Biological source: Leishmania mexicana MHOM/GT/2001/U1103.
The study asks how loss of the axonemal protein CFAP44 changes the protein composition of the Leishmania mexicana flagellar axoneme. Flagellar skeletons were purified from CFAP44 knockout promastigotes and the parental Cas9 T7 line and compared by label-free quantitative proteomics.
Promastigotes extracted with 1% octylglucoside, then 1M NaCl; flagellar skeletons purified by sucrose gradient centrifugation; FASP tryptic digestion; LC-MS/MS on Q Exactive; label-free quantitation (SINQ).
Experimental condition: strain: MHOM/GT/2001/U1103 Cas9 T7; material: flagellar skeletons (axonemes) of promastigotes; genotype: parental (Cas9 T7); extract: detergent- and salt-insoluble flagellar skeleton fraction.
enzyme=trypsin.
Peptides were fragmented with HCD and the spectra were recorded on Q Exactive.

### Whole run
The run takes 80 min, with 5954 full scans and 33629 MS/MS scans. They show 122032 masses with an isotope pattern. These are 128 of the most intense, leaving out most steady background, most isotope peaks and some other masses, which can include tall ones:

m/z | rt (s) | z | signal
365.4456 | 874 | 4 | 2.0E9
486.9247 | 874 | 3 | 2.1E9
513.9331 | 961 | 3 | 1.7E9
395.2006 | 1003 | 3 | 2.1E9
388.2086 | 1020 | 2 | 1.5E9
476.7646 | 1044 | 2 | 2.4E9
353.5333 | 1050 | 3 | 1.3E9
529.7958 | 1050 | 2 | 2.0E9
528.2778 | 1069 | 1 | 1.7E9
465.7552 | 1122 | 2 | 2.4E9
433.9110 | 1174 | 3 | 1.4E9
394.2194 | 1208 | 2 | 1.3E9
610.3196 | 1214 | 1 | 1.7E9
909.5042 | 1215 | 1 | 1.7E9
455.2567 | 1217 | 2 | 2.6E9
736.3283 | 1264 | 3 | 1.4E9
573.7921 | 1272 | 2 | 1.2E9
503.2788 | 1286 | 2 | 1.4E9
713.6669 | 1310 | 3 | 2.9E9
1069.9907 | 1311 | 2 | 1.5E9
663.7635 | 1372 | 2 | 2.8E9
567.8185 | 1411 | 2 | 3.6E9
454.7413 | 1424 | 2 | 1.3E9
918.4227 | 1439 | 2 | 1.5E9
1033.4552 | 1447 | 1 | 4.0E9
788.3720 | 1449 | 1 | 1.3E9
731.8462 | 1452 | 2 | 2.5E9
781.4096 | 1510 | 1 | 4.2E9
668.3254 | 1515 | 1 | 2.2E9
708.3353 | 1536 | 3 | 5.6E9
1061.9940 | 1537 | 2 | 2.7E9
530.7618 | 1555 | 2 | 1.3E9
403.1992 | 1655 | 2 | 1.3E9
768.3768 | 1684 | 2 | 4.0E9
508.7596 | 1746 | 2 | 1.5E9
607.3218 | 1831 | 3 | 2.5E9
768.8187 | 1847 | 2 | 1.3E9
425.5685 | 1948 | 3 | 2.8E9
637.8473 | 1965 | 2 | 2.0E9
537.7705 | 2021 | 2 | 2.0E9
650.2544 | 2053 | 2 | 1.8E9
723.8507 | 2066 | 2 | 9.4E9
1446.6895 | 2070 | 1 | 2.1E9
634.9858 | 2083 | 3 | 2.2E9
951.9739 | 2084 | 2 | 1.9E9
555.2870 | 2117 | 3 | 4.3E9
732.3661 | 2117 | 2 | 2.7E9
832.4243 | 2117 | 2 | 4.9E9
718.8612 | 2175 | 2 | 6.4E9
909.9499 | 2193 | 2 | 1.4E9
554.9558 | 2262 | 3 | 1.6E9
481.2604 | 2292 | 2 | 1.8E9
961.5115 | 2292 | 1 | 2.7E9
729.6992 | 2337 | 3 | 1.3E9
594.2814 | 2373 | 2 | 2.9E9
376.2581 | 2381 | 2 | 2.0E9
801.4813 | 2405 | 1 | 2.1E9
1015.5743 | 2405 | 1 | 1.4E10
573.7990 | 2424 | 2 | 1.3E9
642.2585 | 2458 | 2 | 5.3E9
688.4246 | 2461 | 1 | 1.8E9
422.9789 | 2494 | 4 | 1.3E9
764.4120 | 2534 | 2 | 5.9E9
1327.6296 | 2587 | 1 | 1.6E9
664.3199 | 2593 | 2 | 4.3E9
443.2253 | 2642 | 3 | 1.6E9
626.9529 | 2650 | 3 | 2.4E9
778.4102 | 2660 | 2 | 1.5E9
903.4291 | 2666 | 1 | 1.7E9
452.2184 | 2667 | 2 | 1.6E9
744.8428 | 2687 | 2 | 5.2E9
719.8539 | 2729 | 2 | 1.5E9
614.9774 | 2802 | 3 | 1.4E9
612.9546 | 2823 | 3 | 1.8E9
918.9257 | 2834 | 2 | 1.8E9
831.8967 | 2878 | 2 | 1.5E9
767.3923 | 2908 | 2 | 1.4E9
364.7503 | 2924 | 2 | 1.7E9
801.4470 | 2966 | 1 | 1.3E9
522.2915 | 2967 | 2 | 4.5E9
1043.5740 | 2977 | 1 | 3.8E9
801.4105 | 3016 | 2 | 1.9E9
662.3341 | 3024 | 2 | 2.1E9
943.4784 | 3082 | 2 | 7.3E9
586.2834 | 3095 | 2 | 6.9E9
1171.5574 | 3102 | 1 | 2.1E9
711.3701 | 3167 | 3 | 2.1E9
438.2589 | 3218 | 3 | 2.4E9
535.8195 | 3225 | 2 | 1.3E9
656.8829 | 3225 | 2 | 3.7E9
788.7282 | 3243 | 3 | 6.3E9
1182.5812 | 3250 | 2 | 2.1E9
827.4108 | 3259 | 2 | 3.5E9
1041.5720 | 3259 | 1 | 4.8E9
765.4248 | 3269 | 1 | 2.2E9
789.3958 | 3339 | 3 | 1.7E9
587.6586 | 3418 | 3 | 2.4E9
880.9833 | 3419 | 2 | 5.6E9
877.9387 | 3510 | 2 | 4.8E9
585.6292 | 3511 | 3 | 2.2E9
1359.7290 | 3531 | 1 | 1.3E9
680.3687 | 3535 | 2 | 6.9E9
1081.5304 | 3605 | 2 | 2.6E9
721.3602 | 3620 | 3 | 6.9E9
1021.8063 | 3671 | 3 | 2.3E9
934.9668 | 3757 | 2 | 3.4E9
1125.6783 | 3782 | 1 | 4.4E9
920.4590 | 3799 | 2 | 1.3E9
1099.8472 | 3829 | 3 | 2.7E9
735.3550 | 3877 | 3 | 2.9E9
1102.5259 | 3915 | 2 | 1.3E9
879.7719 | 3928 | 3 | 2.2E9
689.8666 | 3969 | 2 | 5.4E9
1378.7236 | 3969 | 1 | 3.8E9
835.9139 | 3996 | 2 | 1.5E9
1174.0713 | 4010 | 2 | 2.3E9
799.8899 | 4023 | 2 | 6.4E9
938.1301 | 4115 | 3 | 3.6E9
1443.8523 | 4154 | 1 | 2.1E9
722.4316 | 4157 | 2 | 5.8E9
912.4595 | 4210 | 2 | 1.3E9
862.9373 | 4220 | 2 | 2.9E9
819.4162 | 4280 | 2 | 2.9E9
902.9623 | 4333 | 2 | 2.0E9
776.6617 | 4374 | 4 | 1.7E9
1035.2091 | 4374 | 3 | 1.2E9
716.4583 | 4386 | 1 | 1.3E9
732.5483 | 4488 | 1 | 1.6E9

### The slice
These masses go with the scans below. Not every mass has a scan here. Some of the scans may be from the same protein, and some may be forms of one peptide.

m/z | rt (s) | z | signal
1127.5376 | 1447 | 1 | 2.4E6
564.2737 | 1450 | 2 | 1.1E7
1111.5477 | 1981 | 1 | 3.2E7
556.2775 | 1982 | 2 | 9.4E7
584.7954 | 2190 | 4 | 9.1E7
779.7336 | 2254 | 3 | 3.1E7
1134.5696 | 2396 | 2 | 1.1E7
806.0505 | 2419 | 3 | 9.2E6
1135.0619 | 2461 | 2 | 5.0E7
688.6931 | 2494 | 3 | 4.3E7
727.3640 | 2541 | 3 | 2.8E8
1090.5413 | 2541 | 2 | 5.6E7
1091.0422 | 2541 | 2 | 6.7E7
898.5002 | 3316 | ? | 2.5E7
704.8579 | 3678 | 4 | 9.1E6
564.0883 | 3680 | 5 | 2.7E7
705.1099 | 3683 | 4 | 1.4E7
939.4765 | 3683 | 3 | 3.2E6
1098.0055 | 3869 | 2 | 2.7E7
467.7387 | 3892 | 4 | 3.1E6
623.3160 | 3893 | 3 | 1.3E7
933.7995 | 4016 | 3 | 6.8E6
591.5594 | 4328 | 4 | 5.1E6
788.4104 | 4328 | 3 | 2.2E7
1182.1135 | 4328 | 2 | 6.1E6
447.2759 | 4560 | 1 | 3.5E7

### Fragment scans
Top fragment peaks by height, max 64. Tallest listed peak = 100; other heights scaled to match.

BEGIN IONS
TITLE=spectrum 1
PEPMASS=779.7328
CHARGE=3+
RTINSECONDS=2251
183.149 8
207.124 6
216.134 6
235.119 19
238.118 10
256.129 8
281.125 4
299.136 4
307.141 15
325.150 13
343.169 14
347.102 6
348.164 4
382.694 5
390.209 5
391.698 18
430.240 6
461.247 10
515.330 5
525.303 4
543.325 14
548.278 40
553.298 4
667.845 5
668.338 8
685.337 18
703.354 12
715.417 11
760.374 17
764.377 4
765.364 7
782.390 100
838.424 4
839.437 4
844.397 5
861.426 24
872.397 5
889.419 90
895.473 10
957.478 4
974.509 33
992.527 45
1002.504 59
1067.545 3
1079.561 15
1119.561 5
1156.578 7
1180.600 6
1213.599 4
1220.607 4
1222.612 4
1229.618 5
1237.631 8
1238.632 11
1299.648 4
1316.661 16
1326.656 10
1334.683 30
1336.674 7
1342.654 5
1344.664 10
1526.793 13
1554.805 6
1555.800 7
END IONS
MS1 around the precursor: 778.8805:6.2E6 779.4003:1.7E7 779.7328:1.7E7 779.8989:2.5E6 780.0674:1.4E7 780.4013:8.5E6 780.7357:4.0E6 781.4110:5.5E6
Matched peaks:
y4+	390.209
y5+ +A	461.247
y6+ +S	548.278
y7+ +H	685.337
y7++	343.169
y8+ +P	782.390
y8++	391.698
y9+ +L	895.473
y10+ +P	992.527
y11+ +S	1079.561
y12+ +T	1180.600
y13+ +G	1237.631
y14+ +P	1334.683
y14++	667.845
b4+	430.240
b5+ +I	543.325
b6+ +C(+57.02)	703.354
b7+ +G	760.374
b8+ +E	889.419
b9+ +L	1002.504
b11+ +PG	1156.578
b13+ +TS	1344.664
b15+ +PL	1554.805
y8-H2O+	764.377
y8-NH3+	765.364
y8-H2O++	382.694
y10-H2O+	974.509
y13-NH3+	1220.607
y14-H2O+	1316.661
b8-NH3+	872.397
b13-H2O+	1326.656
a5+	515.330
a8+	861.426
a15+	1526.793
internal PH-CO	207.124
internal PH	235.119
internal PGT-H2O	238.118
internal PGT	256.129
internal C(+57.02)GE	347.102
internal PGTSPL	553.298
y13+ 13C	1238.632
b15+ 13C	1555.800
Candidate sequences:
* RTATIC(+57.02)GELPGTSPLPHSAGASR isolated at M+1	0.99

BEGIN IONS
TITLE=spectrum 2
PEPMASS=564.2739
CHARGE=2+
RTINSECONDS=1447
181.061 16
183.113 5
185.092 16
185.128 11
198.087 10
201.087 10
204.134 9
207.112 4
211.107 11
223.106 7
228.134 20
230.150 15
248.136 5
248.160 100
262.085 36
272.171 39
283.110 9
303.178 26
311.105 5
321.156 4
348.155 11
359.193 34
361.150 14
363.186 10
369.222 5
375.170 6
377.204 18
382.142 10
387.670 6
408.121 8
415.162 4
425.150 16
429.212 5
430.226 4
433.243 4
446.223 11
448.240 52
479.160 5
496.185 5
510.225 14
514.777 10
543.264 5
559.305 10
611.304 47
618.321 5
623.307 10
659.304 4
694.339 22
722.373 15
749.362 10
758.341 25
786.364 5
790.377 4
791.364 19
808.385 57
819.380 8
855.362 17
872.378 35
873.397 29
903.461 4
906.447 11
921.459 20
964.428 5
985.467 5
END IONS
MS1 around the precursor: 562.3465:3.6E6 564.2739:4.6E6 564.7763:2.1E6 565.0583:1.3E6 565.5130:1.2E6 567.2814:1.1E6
Matched peaks:
y2+ +TK	248.160
y3+ +E	377.204
y4+ +A	448.240
y5+ +Y	611.304
y6+ +M(+15.99)	758.341
y7+ +N	872.378
y8+ +L	985.467
y2-H2O+	230.150
y3-H2O+	359.193
y4-H2O+	430.226
y6-CH4SO+	694.339
y7-CH4SO+	808.385
y7-NH3+	855.362
internal LNM(+15.99)	375.170
internal M(+15.99)YA	382.142
internal NM(+15.99)Y	425.150
internal NM(+15.99)YA	496.185
Candidate sequences:
* AALNM(+15.99)YAETK	0.99

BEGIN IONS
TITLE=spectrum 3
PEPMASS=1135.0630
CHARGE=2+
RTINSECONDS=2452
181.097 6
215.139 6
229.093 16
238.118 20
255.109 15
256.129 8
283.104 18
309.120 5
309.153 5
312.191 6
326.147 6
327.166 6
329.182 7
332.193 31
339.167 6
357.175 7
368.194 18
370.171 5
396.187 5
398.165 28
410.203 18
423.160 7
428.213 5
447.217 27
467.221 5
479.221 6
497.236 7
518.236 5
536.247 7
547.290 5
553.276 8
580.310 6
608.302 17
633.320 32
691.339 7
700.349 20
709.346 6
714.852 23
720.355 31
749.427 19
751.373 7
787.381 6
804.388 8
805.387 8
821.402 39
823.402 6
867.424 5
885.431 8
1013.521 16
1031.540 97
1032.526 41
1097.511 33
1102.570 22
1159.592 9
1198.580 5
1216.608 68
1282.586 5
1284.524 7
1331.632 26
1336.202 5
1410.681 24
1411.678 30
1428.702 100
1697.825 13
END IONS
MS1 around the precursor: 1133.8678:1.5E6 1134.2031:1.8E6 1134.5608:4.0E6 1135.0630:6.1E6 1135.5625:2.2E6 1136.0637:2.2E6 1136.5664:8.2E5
Matched peaks:
y3+ +GQK	332.193
y4+ +D	447.217
y6+ +SV	633.320
y7+ +S	720.355
y8+ +T	821.402
y10+ +PL	1031.540
y11+ +A	1102.570
y12+ +G	1159.592
y12++	580.310
y13+ +G	1216.608
y14+ +N(+0.98)	1331.632
y15+ +P	1428.702
y15++	714.852
y18+ +PTA	1697.825
y22++	1013.521
y8-NH3+	804.388
y15-H2O+	1410.681
y15-NH3+	1411.678
b4-NH3+	283.104
b5-NH3+	396.187
b6-NH3+	497.236
b7-H2O+	553.276
b9-H2O+	751.373
b10-NH3+	823.402
internal LT	215.139
internal NGG	229.093
internal TGP-H2O	238.118
internal TGP	256.129
internal PLT	312.191
internal GPTA	327.166
internal GGLT	329.182
internal TGPT	357.175
internal PN(+0.98)GGA	398.165
y8-NH3+ 13C	805.387
Candidate sequences:
* ANGGLTGPTAPN(+0.98)GGAPLTSSVDGQK isolated at M+1	0.90

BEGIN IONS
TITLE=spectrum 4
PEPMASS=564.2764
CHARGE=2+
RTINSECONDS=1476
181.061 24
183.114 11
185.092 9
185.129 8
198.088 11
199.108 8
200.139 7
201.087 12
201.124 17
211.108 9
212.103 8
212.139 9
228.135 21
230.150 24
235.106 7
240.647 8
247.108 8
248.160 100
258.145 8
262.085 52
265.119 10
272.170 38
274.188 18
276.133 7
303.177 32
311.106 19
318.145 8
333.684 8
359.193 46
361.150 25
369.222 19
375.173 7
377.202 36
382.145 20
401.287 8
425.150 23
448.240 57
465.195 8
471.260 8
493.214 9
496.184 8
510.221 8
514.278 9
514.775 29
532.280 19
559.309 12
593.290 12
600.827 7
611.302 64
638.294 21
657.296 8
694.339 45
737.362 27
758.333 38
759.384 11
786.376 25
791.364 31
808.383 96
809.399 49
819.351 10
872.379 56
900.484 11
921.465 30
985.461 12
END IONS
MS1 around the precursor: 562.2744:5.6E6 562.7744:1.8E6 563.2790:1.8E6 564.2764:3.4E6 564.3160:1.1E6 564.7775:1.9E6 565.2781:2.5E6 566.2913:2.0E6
Same precursor as scan 2 and at about the same time. Recurring here: that scan's y2+, y3+, y4+, y5+, y6+, y7+ and y8+.
Matched peaks:
y2+ +TK	248.160
y3+ +E	377.202
y4+ +A	448.240
y5+ +Y	611.302
y6+ +M(+15.99)	758.333
y7+ +N	872.379
y8+ +L	985.461
y2-H2O+	230.150
y3-H2O+	359.193
y5-H2O+	593.290
y6-CH4SO+	694.339
y7-CH4SO+	808.383
y8-CH4SO+	921.465
internal M(+15.99)YA	382.145
internal NM(+15.99)Y	425.150
internal YAET	465.195
internal NM(+15.99)YA	496.184
Candidate sequences:
* AALNM(+15.99)YAETK	0.99

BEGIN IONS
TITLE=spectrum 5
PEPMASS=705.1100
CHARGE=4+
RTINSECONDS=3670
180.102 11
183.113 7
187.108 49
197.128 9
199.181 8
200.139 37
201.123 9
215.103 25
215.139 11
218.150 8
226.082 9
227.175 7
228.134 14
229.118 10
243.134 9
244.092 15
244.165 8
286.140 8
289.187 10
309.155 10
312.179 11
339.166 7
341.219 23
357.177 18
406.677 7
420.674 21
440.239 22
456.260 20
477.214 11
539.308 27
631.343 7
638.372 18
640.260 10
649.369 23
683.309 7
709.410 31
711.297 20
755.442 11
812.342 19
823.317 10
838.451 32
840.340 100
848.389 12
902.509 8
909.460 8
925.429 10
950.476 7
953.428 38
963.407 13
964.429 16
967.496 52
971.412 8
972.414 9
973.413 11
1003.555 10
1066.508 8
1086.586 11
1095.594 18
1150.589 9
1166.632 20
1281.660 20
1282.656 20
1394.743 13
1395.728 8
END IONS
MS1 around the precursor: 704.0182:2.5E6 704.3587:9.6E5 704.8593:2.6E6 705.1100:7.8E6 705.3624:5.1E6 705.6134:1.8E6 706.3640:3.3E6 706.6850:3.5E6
Matched peaks:
y2+ +HR	312.179
y3+ +Q	440.239
y4+ +V	539.308
y5+ +V	638.372
y6+ +A	709.410
y7+ +E	838.451
y8+ +E	967.496
y9+ +K	1095.594
y10+ +A	1166.632
y11+ +D	1281.660
y12+ +L	1394.743
b5+	640.260
b6+ +A	711.297
b7+ +E	840.340
b7++	420.674
b8+ +I	953.428
b8++	477.214
b9+ +L	1066.508
y8-NH3+	950.476
b7-NH3+	823.317
a6+	683.309
a7+	812.342
a8+	925.429
internal IL-CO	199.181
internal AK	200.139
internal LD-CO	201.123
internal EI-CO	215.139
internal EN-H2O	226.082
internal IL	227.175
internal NI	228.134
internal LD	229.118
internal EI	243.134
internal EN	244.092
internal LEN-H2O	339.166
internal NIL	341.219
internal LEN	357.177
y11+ 13C	1282.656
Candidate sequences:
* C(+57.02)HRDAAEILENILDAKEEAVVQHR isolated at M+1	0.98

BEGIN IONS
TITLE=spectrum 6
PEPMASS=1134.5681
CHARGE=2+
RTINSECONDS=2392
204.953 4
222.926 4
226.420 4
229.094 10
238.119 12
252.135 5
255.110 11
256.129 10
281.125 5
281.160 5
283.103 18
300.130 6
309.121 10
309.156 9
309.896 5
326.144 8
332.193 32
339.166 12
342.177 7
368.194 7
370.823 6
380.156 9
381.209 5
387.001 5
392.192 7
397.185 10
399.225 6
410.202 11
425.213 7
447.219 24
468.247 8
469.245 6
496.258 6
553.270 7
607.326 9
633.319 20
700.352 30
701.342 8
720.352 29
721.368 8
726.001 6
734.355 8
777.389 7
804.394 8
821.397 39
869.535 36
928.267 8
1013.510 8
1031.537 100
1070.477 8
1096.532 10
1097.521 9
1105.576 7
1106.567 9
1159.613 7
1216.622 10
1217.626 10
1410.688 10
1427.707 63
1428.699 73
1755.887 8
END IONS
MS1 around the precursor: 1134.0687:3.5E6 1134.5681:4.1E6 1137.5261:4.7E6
Matched peaks:
y3+ +GQK	332.193
y4+ +D	447.219
y6+ +SV	633.319
y7+ +S	720.352
y8+ +T	821.397
y10+ +PL	1031.537
y13+ +GGA	1216.622
y15+ +PN	1427.707
b4+	300.130
y15-NH3+	1410.688
b4-NH3+	283.103
b6-H2O+	496.258
b7-H2O+	553.270
internal NGG	229.094
internal TGP-H2O	238.119
internal TGP	256.129
internal PNGG	326.144
internal NGGL	342.177
internal PNGGA	397.185
internal PLTS	399.225
y13+ 13C	1217.626
y15+ 13C	1428.699
Candidate sequences:
* ANGGLTGPTAPNGGAPLTSSVDGQK isolated at M+1	0.80
* ANGGLTGPTAPN(+0.98)GGAPLTSSVDGQK	0.10

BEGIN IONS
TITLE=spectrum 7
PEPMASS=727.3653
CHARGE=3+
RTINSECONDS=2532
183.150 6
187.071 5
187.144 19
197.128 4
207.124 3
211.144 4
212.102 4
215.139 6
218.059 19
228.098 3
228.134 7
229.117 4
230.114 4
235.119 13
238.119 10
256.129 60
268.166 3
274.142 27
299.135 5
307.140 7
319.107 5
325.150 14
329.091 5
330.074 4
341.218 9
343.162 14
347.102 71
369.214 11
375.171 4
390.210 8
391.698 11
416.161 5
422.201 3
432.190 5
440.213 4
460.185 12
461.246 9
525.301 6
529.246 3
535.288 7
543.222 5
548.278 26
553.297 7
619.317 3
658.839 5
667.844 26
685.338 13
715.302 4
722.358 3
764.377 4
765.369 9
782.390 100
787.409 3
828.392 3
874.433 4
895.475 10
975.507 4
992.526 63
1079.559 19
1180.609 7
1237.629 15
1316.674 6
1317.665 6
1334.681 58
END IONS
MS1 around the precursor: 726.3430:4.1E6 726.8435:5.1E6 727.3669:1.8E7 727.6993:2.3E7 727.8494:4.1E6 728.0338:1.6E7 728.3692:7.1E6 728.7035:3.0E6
Matched peaks:
y4+	390.210
y5+ +A	461.246
y6+ +S	548.278
y7+ +H	685.338
y8+ +P	782.390
y8++	391.698
y9+ +L	895.475
y10+ +P	992.526
y11+ +S	1079.559
y12+ +T	1180.609
y13+ +G	1237.629
y13++	619.317
y14+ +P	1334.681
y14++	667.844
b3+ +TAT	274.142
y8-H2O+	764.377
y8-NH3+	765.369
y10-NH3+	975.507
y14-H2O+	1316.674
y14-NH3+	1317.665
y14-H2O++	658.839
b3-H2O+	256.129
b4-H2O+	369.214
b5-H2O+	529.246
b7-H2O+	715.302
b8-H2O+	828.392
internal LP-CO	183.150
internal GE	187.071
internal TI-CO	187.144
internal TI-H2O	197.128
internal PH-CO	207.124
internal LP	211.144
internal TI	215.139
internal C(+57.02)G	218.059
internal PH	235.119
internal LPG	268.166
internal C(+57.02)GE-H2O	329.091
internal PGTS	343.162
internal C(+57.02)GE	347.102
internal TIC(+57.02)	375.171
internal TIC(+57.02)G	432.190
internal PGTSP	440.213
internal IC(+57.02)GE	460.185
internal PGTSPL	553.297
Candidate sequences:
* TATIC(+57.02)GELPGTSPLPHSAGASR	0.99

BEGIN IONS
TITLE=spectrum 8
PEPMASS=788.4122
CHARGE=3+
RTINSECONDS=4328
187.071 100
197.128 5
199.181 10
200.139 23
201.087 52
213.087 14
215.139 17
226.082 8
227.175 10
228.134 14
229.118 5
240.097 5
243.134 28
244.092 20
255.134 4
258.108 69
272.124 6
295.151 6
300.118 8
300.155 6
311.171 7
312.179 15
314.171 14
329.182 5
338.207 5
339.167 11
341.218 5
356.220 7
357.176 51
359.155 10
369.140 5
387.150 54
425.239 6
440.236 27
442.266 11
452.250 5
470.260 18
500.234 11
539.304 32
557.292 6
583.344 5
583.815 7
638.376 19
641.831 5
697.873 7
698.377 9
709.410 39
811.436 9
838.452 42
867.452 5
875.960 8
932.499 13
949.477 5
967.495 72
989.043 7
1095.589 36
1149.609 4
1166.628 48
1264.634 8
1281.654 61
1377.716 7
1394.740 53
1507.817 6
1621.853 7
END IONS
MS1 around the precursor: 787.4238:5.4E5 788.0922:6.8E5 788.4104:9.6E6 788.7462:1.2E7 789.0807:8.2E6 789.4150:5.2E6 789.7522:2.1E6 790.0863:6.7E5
Matched peaks:
y2+ +HR	312.179
y3+ +Q	440.236
y4+ +V	539.304
y5+ +V	638.376
y6+ +A	709.410
y7+ +E	838.452
y8+ +E	967.495
y9+ +K	1095.589
y10+ +A	1166.628
y10++	583.815
y11+ +D	1281.654
y12+ +L	1394.740
y12++	697.873
y13+ +I	1507.817
y14+ +N	1621.853
y14++	811.436
y15++ +E	875.960
y16++ +L	932.499
y17++ +I	989.043
b2+ +DA	187.071
b3+ +A	258.108
b4+ +E	387.150
b5+ +I	500.234
y2-NH3+	295.151
y8-H2O+	949.477
y10-NH3+	1149.609
y11-NH3+	1264.634
y12-NH3+	1377.716
y15-NH3++	867.452
b3-H2O+	240.097
b4-H2O+	369.140
a4+	359.155
internal IL-CO	199.181
internal AK	200.139
internal AE	201.087
internal EI-CO	215.139
internal EN-H2O	226.082
internal IL	227.175
internal NI	228.134
internal LD	229.118
internal EI	243.134
internal EN	244.092
internal AAE	272.124
internal LDA	300.155
internal AKE-H2O	311.171
internal AEI	314.171
internal AKE	329.182
internal EIL-H2O	338.207
internal LEN-H2O	339.167
internal NIL	341.218
internal EIL	356.220
internal LEN	357.176
internal ILEN	470.260
y12++ 13C	698.377
Candidate sequences:
* DAAEILENILDAKEEAVVQHR	0.99

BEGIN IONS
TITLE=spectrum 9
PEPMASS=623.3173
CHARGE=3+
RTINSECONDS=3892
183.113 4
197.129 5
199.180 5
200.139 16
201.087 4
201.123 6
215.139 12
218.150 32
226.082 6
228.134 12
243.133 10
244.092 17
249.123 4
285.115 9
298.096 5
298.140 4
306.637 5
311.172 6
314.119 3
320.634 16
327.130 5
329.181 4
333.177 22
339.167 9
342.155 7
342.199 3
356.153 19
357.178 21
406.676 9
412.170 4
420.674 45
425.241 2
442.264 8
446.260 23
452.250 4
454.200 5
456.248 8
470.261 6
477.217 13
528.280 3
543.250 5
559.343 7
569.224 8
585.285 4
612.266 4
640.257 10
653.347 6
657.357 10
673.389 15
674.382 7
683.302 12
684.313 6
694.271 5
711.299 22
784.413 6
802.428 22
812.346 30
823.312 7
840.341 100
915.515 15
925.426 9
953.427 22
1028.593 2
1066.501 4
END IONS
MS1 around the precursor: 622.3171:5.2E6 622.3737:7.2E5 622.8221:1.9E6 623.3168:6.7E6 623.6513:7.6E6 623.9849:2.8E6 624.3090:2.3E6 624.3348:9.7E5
Matched peaks:
y2+ +AK	218.150
y3+ +D	333.177
y4+ +L	446.260
y5+ +I	559.343
y6+ +N	673.389
y7+ +E	802.428
y8+ +L	915.515
y9+ +I	1028.593
b2+ +C(+57.02)H	298.096
b3+ +R	454.200
b4+ +D	569.224
b4++	285.115
b5+ +A	640.257
b5++	320.634
b6+ +A	711.299
b6++	356.153
b7+ +E	840.341
b7++	420.674
b8+ +I	953.427
b8++	477.217
b9+ +L	1066.501
y2-H2O+	200.139
y2-NH3+	201.123
y7-H2O+	784.413
b6-NH3+	694.271
b7-NH3+	823.312
a5+	612.266
a6+	683.302
a7+	812.346
a8+	925.426
internal AE	201.087
internal EI-CO	215.139
internal EN-H2O	226.082
internal NI	228.134
internal EI	243.133
internal EN	244.092
internal LEN-H2O	339.167
internal LEN	357.178
internal NILD	456.248
internal ILEN	470.261
Candidate sequences:
* C(+57.02)HRDAAEILENILDAK	0.99

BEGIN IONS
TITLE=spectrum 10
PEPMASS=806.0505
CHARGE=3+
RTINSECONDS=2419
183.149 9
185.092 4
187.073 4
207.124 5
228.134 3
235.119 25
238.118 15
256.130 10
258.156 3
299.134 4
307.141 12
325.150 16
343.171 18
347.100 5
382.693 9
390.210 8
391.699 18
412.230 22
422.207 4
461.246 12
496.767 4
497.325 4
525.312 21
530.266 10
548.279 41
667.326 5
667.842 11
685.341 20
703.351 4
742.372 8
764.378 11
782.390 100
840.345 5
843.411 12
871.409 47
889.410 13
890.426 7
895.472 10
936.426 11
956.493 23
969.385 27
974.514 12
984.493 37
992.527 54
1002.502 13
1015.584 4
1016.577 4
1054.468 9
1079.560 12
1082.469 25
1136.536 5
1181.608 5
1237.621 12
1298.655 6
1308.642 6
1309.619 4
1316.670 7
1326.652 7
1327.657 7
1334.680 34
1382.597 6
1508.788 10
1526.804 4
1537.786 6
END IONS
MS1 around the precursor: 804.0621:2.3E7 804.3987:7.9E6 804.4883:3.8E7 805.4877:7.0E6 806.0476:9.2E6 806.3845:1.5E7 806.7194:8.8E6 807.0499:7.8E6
Relative to scan 7, the neutral mass is about 236.06 Da heavier. The peaks in common include scan 7's y8+, y8++, y9+, y10+, y11+, y13+, y14+ and y14++.
Matched peaks:
y4+	390.210
y5+ +A	461.246
y6+ +S	548.279
y7+ +H	685.341
y7++	343.171
y8+ +P	782.390
y8++	391.699
y9+ +L	895.472
y10+ +P	992.527
y10++	496.767
y11+ +S	1079.560
y13+ +GT	1237.621
y14+ +P	1334.680
y14++	667.842
b2+ +RT	258.156
b7+	840.345
b8+ +E	969.385
b9+ +L	1082.469
y6-H2O+	530.266
y7-H2O+	667.326
y8-H2O+	764.378
y8-H2O++	382.693
y10-H2O+	974.514
y14-H2O+	1316.670
b4-H3PO4+	412.230
b5-H3PO4+	525.312
b7-H3PO4+	742.372
b8-H3PO4+	871.409
b9-H3PO4+	984.493
b13-H3PO4+	1326.652
a9+	1054.468
internal SP	185.092
internal GE	187.073
internal PH-CO	207.124
internal PH	235.119
internal PGT-H2O	238.118
internal PGT	256.130
internal C(+57.02)GE	347.100
b13-H3PO4+ 13C	1327.657
Candidate sequences:
* RTAT(+79.97)IC(+57.02)GELPGTSPLPHSAGASR	0.90
* RT(+79.97)ATIC(+57.02)GELPGTSPLPHSAGASR	0.05

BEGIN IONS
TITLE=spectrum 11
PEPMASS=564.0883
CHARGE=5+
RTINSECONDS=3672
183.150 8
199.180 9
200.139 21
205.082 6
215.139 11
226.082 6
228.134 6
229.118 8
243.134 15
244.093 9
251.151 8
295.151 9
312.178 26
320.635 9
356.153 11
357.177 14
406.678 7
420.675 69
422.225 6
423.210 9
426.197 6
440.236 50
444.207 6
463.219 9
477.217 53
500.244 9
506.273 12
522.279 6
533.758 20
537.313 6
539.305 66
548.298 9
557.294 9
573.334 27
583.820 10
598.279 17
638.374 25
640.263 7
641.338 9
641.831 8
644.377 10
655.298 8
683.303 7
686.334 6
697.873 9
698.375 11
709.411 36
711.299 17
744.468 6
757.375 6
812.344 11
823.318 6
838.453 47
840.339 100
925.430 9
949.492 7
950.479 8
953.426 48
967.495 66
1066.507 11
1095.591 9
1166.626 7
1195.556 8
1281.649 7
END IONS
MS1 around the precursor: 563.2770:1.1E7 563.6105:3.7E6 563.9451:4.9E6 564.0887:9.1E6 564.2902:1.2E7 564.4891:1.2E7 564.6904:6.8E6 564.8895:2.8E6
Relative to scan 8, this peptide measures about 453.19 Da heavier. Shared peaks include scan 8's y6+, y7+, y8+, y9+, y10+, y10++, y11+ and y12++. Shifted by that mass: scan 8's b2+ to 640.263 (b5+ here), b3+ to 711.299 (b6+ here), b4+ to 840.339 (b7+ here), b5+ to 953.426 (b8+ here).
Matched peaks:
y2+ +HR	312.178
y3+ +Q	440.236
y4+ +V	539.305
y5+ +V	638.374
y6+ +A	709.411
y7+ +E	838.453
y8+ +E	967.495
y9+ +K	1095.591
y9++	548.298
y10+ +A	1166.626
y10++	583.820
y11+ +D	1281.649
y12++ +L	697.873
b5+	640.263
b5++	320.635
b6+ +A	711.299
b6++	356.153
b7+ +E	840.339
b7++	420.675
b8+ +I	953.426
b8++	477.217
b9+ +L	1066.507
b9++	533.758
b10+ +E	1195.556
b10++	598.279
b11++ +N	655.298
y2-NH3+	295.151
y3-H2O+	422.225
y3-NH3+	423.210
y4-NH3+	522.279
y8-H2O+	949.492
b7-NH3+	823.318
a6+	683.303
a7+	812.344
a8+	925.430
internal AK	200.139
internal EI-CO	215.139
internal EN-H2O	226.082
internal NI	228.134
internal LD	229.118
internal EI	243.134
internal EN	244.093
internal LEN	357.177
internal DAKE	444.207
y12++ 13C	698.375
Candidate sequences:
* C(+57.02)HRDAAEILENILDAKEEAVVQHR	0.99

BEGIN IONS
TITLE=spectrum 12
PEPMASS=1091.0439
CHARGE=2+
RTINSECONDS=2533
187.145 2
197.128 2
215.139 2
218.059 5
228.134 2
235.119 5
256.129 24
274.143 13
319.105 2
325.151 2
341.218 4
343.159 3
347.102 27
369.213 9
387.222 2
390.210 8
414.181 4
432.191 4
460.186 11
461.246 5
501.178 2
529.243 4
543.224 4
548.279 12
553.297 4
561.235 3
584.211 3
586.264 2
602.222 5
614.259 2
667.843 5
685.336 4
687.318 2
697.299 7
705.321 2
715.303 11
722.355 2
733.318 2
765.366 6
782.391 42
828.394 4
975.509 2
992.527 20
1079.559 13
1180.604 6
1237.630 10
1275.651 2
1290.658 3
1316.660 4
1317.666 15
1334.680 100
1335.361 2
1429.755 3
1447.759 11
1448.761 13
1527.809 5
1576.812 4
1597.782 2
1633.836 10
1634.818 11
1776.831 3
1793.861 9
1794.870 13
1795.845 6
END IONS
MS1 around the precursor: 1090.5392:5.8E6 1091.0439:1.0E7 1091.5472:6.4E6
Matched peaks:
y4+	390.210
y5+ +A	461.246
y6+ +S	548.279
y7+ +H	685.336
y8+ +P	782.391
y10+ +PL	992.527
y11+ +S	1079.559
y12+ +T	1180.604
y13+ +G	1237.630
y14+ +P	1334.680
y14++	667.843
y15+ +L	1447.759
y16+ +E	1576.812
y17+ +G	1633.836
y18+ +C(+57.02)	1793.861
b3+ +TAT	274.143
b4+ +I	387.222
b7+ +C(+57.02)GE	733.318
y8-NH3+	765.366
y10-NH3+	975.509
y14-H2O+	1316.660
y14-NH3+	1317.666
y15-H2O+	1429.755
y18-NH3+	1776.831
b3-H2O+	256.129
b4-H2O+	369.213
b5-H2O+	529.243
b6-H2O+	586.264
b7-H2O+	715.303
b8-H2O+	828.394
a7+	705.321
internal TI-CO	187.145
internal TI-H2O	197.128
internal TI	215.139
internal C(+57.02)G	218.059
internal PH	235.119
internal PGTS	343.159
internal C(+57.02)GE	347.102
internal TIC(+57.02)G	432.191
internal IC(+57.02)GE	460.186
internal PGTSPL	553.297
y15+ 13C	1448.761
y18+ 13C	1794.870
Candidate sequences:
* TATIC(+57.02)GELPGTSPLPHSAGASR isolated at M+1	0.99

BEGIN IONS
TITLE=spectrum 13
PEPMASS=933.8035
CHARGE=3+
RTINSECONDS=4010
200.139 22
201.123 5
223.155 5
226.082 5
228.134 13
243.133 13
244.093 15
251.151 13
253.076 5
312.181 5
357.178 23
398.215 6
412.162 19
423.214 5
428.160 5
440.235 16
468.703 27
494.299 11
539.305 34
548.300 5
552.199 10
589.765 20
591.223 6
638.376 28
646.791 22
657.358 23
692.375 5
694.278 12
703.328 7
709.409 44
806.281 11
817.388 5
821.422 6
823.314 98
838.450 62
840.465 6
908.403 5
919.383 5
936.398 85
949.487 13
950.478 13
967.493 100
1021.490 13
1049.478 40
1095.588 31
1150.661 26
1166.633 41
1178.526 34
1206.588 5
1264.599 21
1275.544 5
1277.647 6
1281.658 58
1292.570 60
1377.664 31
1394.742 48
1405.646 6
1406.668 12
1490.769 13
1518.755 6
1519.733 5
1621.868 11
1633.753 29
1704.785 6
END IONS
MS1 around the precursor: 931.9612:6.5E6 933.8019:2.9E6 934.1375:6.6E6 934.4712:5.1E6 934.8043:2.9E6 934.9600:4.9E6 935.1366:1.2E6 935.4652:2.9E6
Compared with scan 11, this peptide measures about 17.02 Da lighter. The peaks in common include that scan's y5+, y6+, y7+, y8+, y9+, y9++, y10+ and y11+. Moved by the same mass, divided by the ion's charge: scan 11's b6+ to 694.278, b7+ to 823.314, b7++ to 412.162, b8+ to 936.398, b8++ to 468.703.
Matched peaks:
y2+ +HR	312.181
y3+ +Q	440.235
y4+ +V	539.305
y5+ +V	638.376
y6+ +A	709.409
y7+ +E	838.450
y8+ +E	967.493
y9+ +K	1095.588
y9++	548.300
y10+ +A	1166.633
y11+ +D	1281.658
y12+ +L	1394.742
y14+ +NI	1621.868
b4+	552.199
b6+ +AA	694.278
b7+ +E	823.314
b7++	412.162
b8+ +I	936.398
b8++	468.703
b9+ +L	1049.478
b10+ +E	1178.526
b10++	589.765
b11+ +N	1292.570
b11++	646.791
b12+ +I	1405.646
b12++	703.328
b13+ +L	1518.755
b14+ +D	1633.753
b14++	817.388
b15+ +A	1704.785
y3-NH3+	423.214
y6-NH3+	692.375
y7-NH3+	821.422
y8-H2O+	949.487
y8-NH3+	950.478
b7-NH3+	806.281
b8-NH3+	919.383
b11-NH3+	1275.544
a2+	253.076
a8+	908.403
a9+	1021.490
a12+	1377.664
internal AK	200.139
internal EN-H2O	226.082
internal NI	228.134
internal EI	243.133
internal EN	244.093
internal LEN	357.178
Candidate sequences:
* C(+39.99)HRDAAEILENILDAKEEAVVQHR	0.70
* other	0.30

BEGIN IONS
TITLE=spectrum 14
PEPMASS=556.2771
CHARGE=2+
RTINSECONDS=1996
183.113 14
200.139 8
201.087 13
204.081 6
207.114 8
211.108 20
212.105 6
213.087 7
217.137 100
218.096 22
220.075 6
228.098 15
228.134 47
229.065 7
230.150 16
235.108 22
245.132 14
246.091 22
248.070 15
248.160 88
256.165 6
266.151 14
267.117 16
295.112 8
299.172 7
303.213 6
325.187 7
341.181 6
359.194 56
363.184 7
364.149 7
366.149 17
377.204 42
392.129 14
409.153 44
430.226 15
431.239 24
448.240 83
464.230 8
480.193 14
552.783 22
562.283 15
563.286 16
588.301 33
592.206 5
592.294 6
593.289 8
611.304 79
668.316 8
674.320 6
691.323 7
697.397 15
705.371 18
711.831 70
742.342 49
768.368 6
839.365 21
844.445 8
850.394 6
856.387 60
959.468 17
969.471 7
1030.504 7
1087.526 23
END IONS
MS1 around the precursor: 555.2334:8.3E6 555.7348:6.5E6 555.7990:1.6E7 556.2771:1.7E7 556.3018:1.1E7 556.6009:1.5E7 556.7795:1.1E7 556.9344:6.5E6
Relative to scan 2, the neutral mass is about 15.99 Da lighter. The peaks in common include scan 2's y2+, y3+, y4+ and y5+. Moved by the same mass: scan 2's y6+ to 742.342, y7+ to 856.387, y8+ to 969.471.
Matched peaks:
y2+ +TK	248.160
y3+ +E	377.204
y4+ +A	448.240
y5+ +Y	611.304
y6+ +M	742.342
y7+ +N	856.387
y8+ +L	969.471
b3+ +AAL	256.165
y2-H2O+	230.150
y3-H2O+	359.194
y4-H2O+	430.226
y5-H2O+	593.289
y7-NH3+	839.365
internal ALN	299.172
internal YAE	364.149
internal MYA	366.149
internal NMY	409.153
internal NMYA	480.193
Candidate sequences:
* AALNMYAETK	0.99

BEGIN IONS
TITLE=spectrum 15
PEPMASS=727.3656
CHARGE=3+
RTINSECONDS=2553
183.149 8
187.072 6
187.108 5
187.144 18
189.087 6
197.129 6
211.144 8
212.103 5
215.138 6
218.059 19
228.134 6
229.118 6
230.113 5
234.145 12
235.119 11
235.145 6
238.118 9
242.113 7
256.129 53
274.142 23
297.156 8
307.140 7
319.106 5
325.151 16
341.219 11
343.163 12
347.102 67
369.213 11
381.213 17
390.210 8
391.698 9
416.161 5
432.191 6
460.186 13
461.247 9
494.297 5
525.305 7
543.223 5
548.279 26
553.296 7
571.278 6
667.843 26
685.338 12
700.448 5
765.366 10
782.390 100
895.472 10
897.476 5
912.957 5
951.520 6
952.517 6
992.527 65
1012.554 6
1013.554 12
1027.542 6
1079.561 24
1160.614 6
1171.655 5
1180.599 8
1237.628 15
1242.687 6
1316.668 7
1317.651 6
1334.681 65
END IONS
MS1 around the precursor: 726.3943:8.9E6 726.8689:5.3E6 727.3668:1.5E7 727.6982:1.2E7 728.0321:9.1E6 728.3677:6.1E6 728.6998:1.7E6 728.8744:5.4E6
The same precursor as scan 7 and at about the same time. The peaks in common include that scan's y8++, y9+, y10+, y11+, y12+, y13+, y14+ and y14++.
Matched peaks:
y4+	390.210
y5+ +A	461.247
y6+ +S	548.279
y7+ +H	685.338
y8+ +P	782.390
y8++	391.698
y9+ +L	895.472
y10+ +P	992.527
y11+ +S	1079.561
y12+ +T	1180.599
y13+ +G	1237.628
y14+ +P	1334.681
y14++	667.843
b3+ +TAT	274.142
y8-NH3+	765.366
y14-H2O+	1316.668
y14-NH3+	1317.651
b3-H2O+	256.129
b4-H2O+	369.213
internal LP-CO	183.149
internal GE	187.072
internal TI-CO	187.144
internal TS	189.087
internal TI-H2O	197.129
internal LP	211.144
internal TI	215.138
internal C(+57.02)G	218.059
internal PH	235.119
internal PGTS	343.163
internal C(+57.02)GE	347.102
internal TIC(+57.02)G	432.191
internal IC(+57.02)GE	460.186
internal PGTSPL	553.296
Candidate sequences:
* TATIC(+57.02)GELPGTSPLPHSAGASR	0.99

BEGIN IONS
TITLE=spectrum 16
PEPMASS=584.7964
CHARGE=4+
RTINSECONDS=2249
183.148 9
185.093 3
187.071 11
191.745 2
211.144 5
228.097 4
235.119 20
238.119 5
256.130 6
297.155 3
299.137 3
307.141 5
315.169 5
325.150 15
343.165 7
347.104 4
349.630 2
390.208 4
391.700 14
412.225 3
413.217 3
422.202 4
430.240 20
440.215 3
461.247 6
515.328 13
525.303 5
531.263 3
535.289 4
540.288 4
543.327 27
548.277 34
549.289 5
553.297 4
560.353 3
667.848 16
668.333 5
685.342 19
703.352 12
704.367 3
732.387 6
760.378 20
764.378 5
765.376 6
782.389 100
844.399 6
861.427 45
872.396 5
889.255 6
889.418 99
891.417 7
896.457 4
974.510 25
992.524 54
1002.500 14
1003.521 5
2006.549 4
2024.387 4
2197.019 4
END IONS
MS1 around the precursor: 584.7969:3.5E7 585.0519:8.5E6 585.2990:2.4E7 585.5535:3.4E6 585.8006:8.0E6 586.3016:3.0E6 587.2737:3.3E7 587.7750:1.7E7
Relative to scan 10, the neutral mass is about 79.97 Da lighter. Recurring here: scan 10's y4+, y5+, y6+, y7+, y8+, y8++, y10+ and y14++. Shifted by that mass: scan 10's b7+ to 760.378, b8+ to 889.418, b9+ to 1002.500.
Matched peaks:
y4+	390.208
y5+ +A	461.247
y6+ +S	548.277
y7+ +H	685.342
y8+ +P	782.389
y8++	391.700
y10+ +PL	992.524
y11++ +S	540.288
y13+++ +GT	413.217
y14++ +P	667.848
b4+	430.240
b5+ +I	543.327
b6+ +C(+57.02)	703.352
b7+ +G	760.378
b8+ +E	889.418
b9+ +L	1002.500
y8-H2O+	764.378
y8-NH3+	765.376
y10-H2O+	974.510
b4-H2O+	412.225
b8-NH3+	872.396
a5+	515.328
a7+	732.387
a8+	861.427
internal LP-CO	183.148
internal SP	185.093
internal GE	187.071
internal LP	211.144
internal PH	235.119
internal PGT-H2O	238.119
internal PGT	256.130
internal C(+57.02)GE	347.104
internal PGTSP	440.215
internal PGTSPL	553.297
Candidate sequences:
* RTATIC(+57.02)GELPGTSPLPHSAGASR	0.90

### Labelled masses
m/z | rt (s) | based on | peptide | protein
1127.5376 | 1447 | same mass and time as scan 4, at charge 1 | AALNM(+15.99)YAETK | Soluble NSF attachment protein, SNAP family protein (E9AJJ4)
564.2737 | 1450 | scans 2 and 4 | AALNM(+15.99)YAETK | Soluble NSF attachment protein, SNAP family protein (E9AJJ4)
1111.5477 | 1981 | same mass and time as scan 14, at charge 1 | AALNMYAETK | Soluble NSF attachment protein, SNAP family protein (E9AJJ4)
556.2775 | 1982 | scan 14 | AALNMYAETK | Soluble NSF attachment protein, SNAP family protein (E9AJJ4)
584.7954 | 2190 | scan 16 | RTATIC(+57.02)GELPGTSPLPHSAGASR | Soluble NSF attachment protein, SNAP family protein (E9AJJ4)
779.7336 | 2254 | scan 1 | RTATIC(+57.02)GELPGTSPLPHSAGASR isolated at M+1 | Soluble NSF attachment protein, SNAP family protein (E9AJJ4)
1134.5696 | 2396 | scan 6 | ANGGLTGPTAPNGGAPLTSSVDGQK isolated at M+1 (uncertain) | Soluble NSF attachment protein, SNAP family protein (E9AJJ4)
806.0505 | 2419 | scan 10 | RTAT(+79.97)IC(+57.02)GELPGTSPLPHSAGASR (site uncertain) | Soluble NSF attachment protein, SNAP family protein (E9AJJ4)
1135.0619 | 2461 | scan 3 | ANGGLTGPTAPN(+0.98)GGAPLTSSVDGQK isolated at M+1 | Soluble NSF attachment protein, SNAP family protein (E9AJJ4)
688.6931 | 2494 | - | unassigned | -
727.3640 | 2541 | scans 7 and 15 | TATIC(+57.02)GELPGTSPLPHSAGASR | Soluble NSF attachment protein, SNAP family protein (E9AJJ4)
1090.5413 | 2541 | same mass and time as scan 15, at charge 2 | TATIC(+57.02)GELPGTSPLPHSAGASR | Soluble NSF attachment protein, SNAP family protein (E9AJJ4)
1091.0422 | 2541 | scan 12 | TATIC(+57.02)GELPGTSPLPHSAGASR isolated at M+1 | Soluble NSF attachment protein, SNAP family protein (E9AJJ4)
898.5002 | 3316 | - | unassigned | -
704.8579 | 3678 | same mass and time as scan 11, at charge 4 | C(+57.02)HRDAAEILENILDAKEEAVVQHR | Soluble NSF attachment protein, SNAP family protein (E9AJJ4)
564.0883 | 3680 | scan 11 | C(+57.02)HRDAAEILENILDAKEEAVVQHR | Soluble NSF attachment protein, SNAP family protein (E9AJJ4)
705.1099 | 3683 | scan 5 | C(+57.02)HRDAAEILENILDAKEEAVVQHR isolated at M+1 | Soluble NSF attachment protein, SNAP family protein (E9AJJ4)
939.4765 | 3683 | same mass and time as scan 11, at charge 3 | C(+57.02)HRDAAEILENILDAKEEAVVQHR | Soluble NSF attachment protein, SNAP family protein (E9AJJ4)
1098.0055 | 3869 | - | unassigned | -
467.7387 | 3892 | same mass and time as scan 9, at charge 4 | C(+57.02)HRDAAEILENILDAK | Soluble NSF attachment protein, SNAP family protein (E9AJJ4)
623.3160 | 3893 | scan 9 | C(+57.02)HRDAAEILENILDAK | Soluble NSF attachment protein, SNAP family protein (E9AJJ4)
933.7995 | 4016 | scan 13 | C(+39.99)HRDAAEILENILDAKEEAVVQHR (uncertain) | Soluble NSF attachment protein, SNAP family protein (E9AJJ4), if the peptide is right
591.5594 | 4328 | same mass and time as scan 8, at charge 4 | DAAEILENILDAKEEAVVQHR | Soluble NSF attachment protein, SNAP family protein (E9AJJ4)
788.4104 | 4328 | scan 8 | DAAEILENILDAKEEAVVQHR | Soluble NSF attachment protein, SNAP family protein (E9AJJ4)
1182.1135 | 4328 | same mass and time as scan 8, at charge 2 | DAAEILENILDAKEEAVVQHR | Soluble NSF attachment protein, SNAP family protein (E9AJJ4)
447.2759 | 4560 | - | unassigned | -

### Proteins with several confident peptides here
- Scans 1, 2, 3, 4, 5, 6, 7, 8, 9, 10, 11, 12, 14, 15 and 16: 7 peptides of Soluble NSF attachment protein, SNAP family protein (LMXM_02_0310, E9AJJ4). These scans cover residues 376-409 and 427-474 of its 669 residues. Scan 13 may belong here too.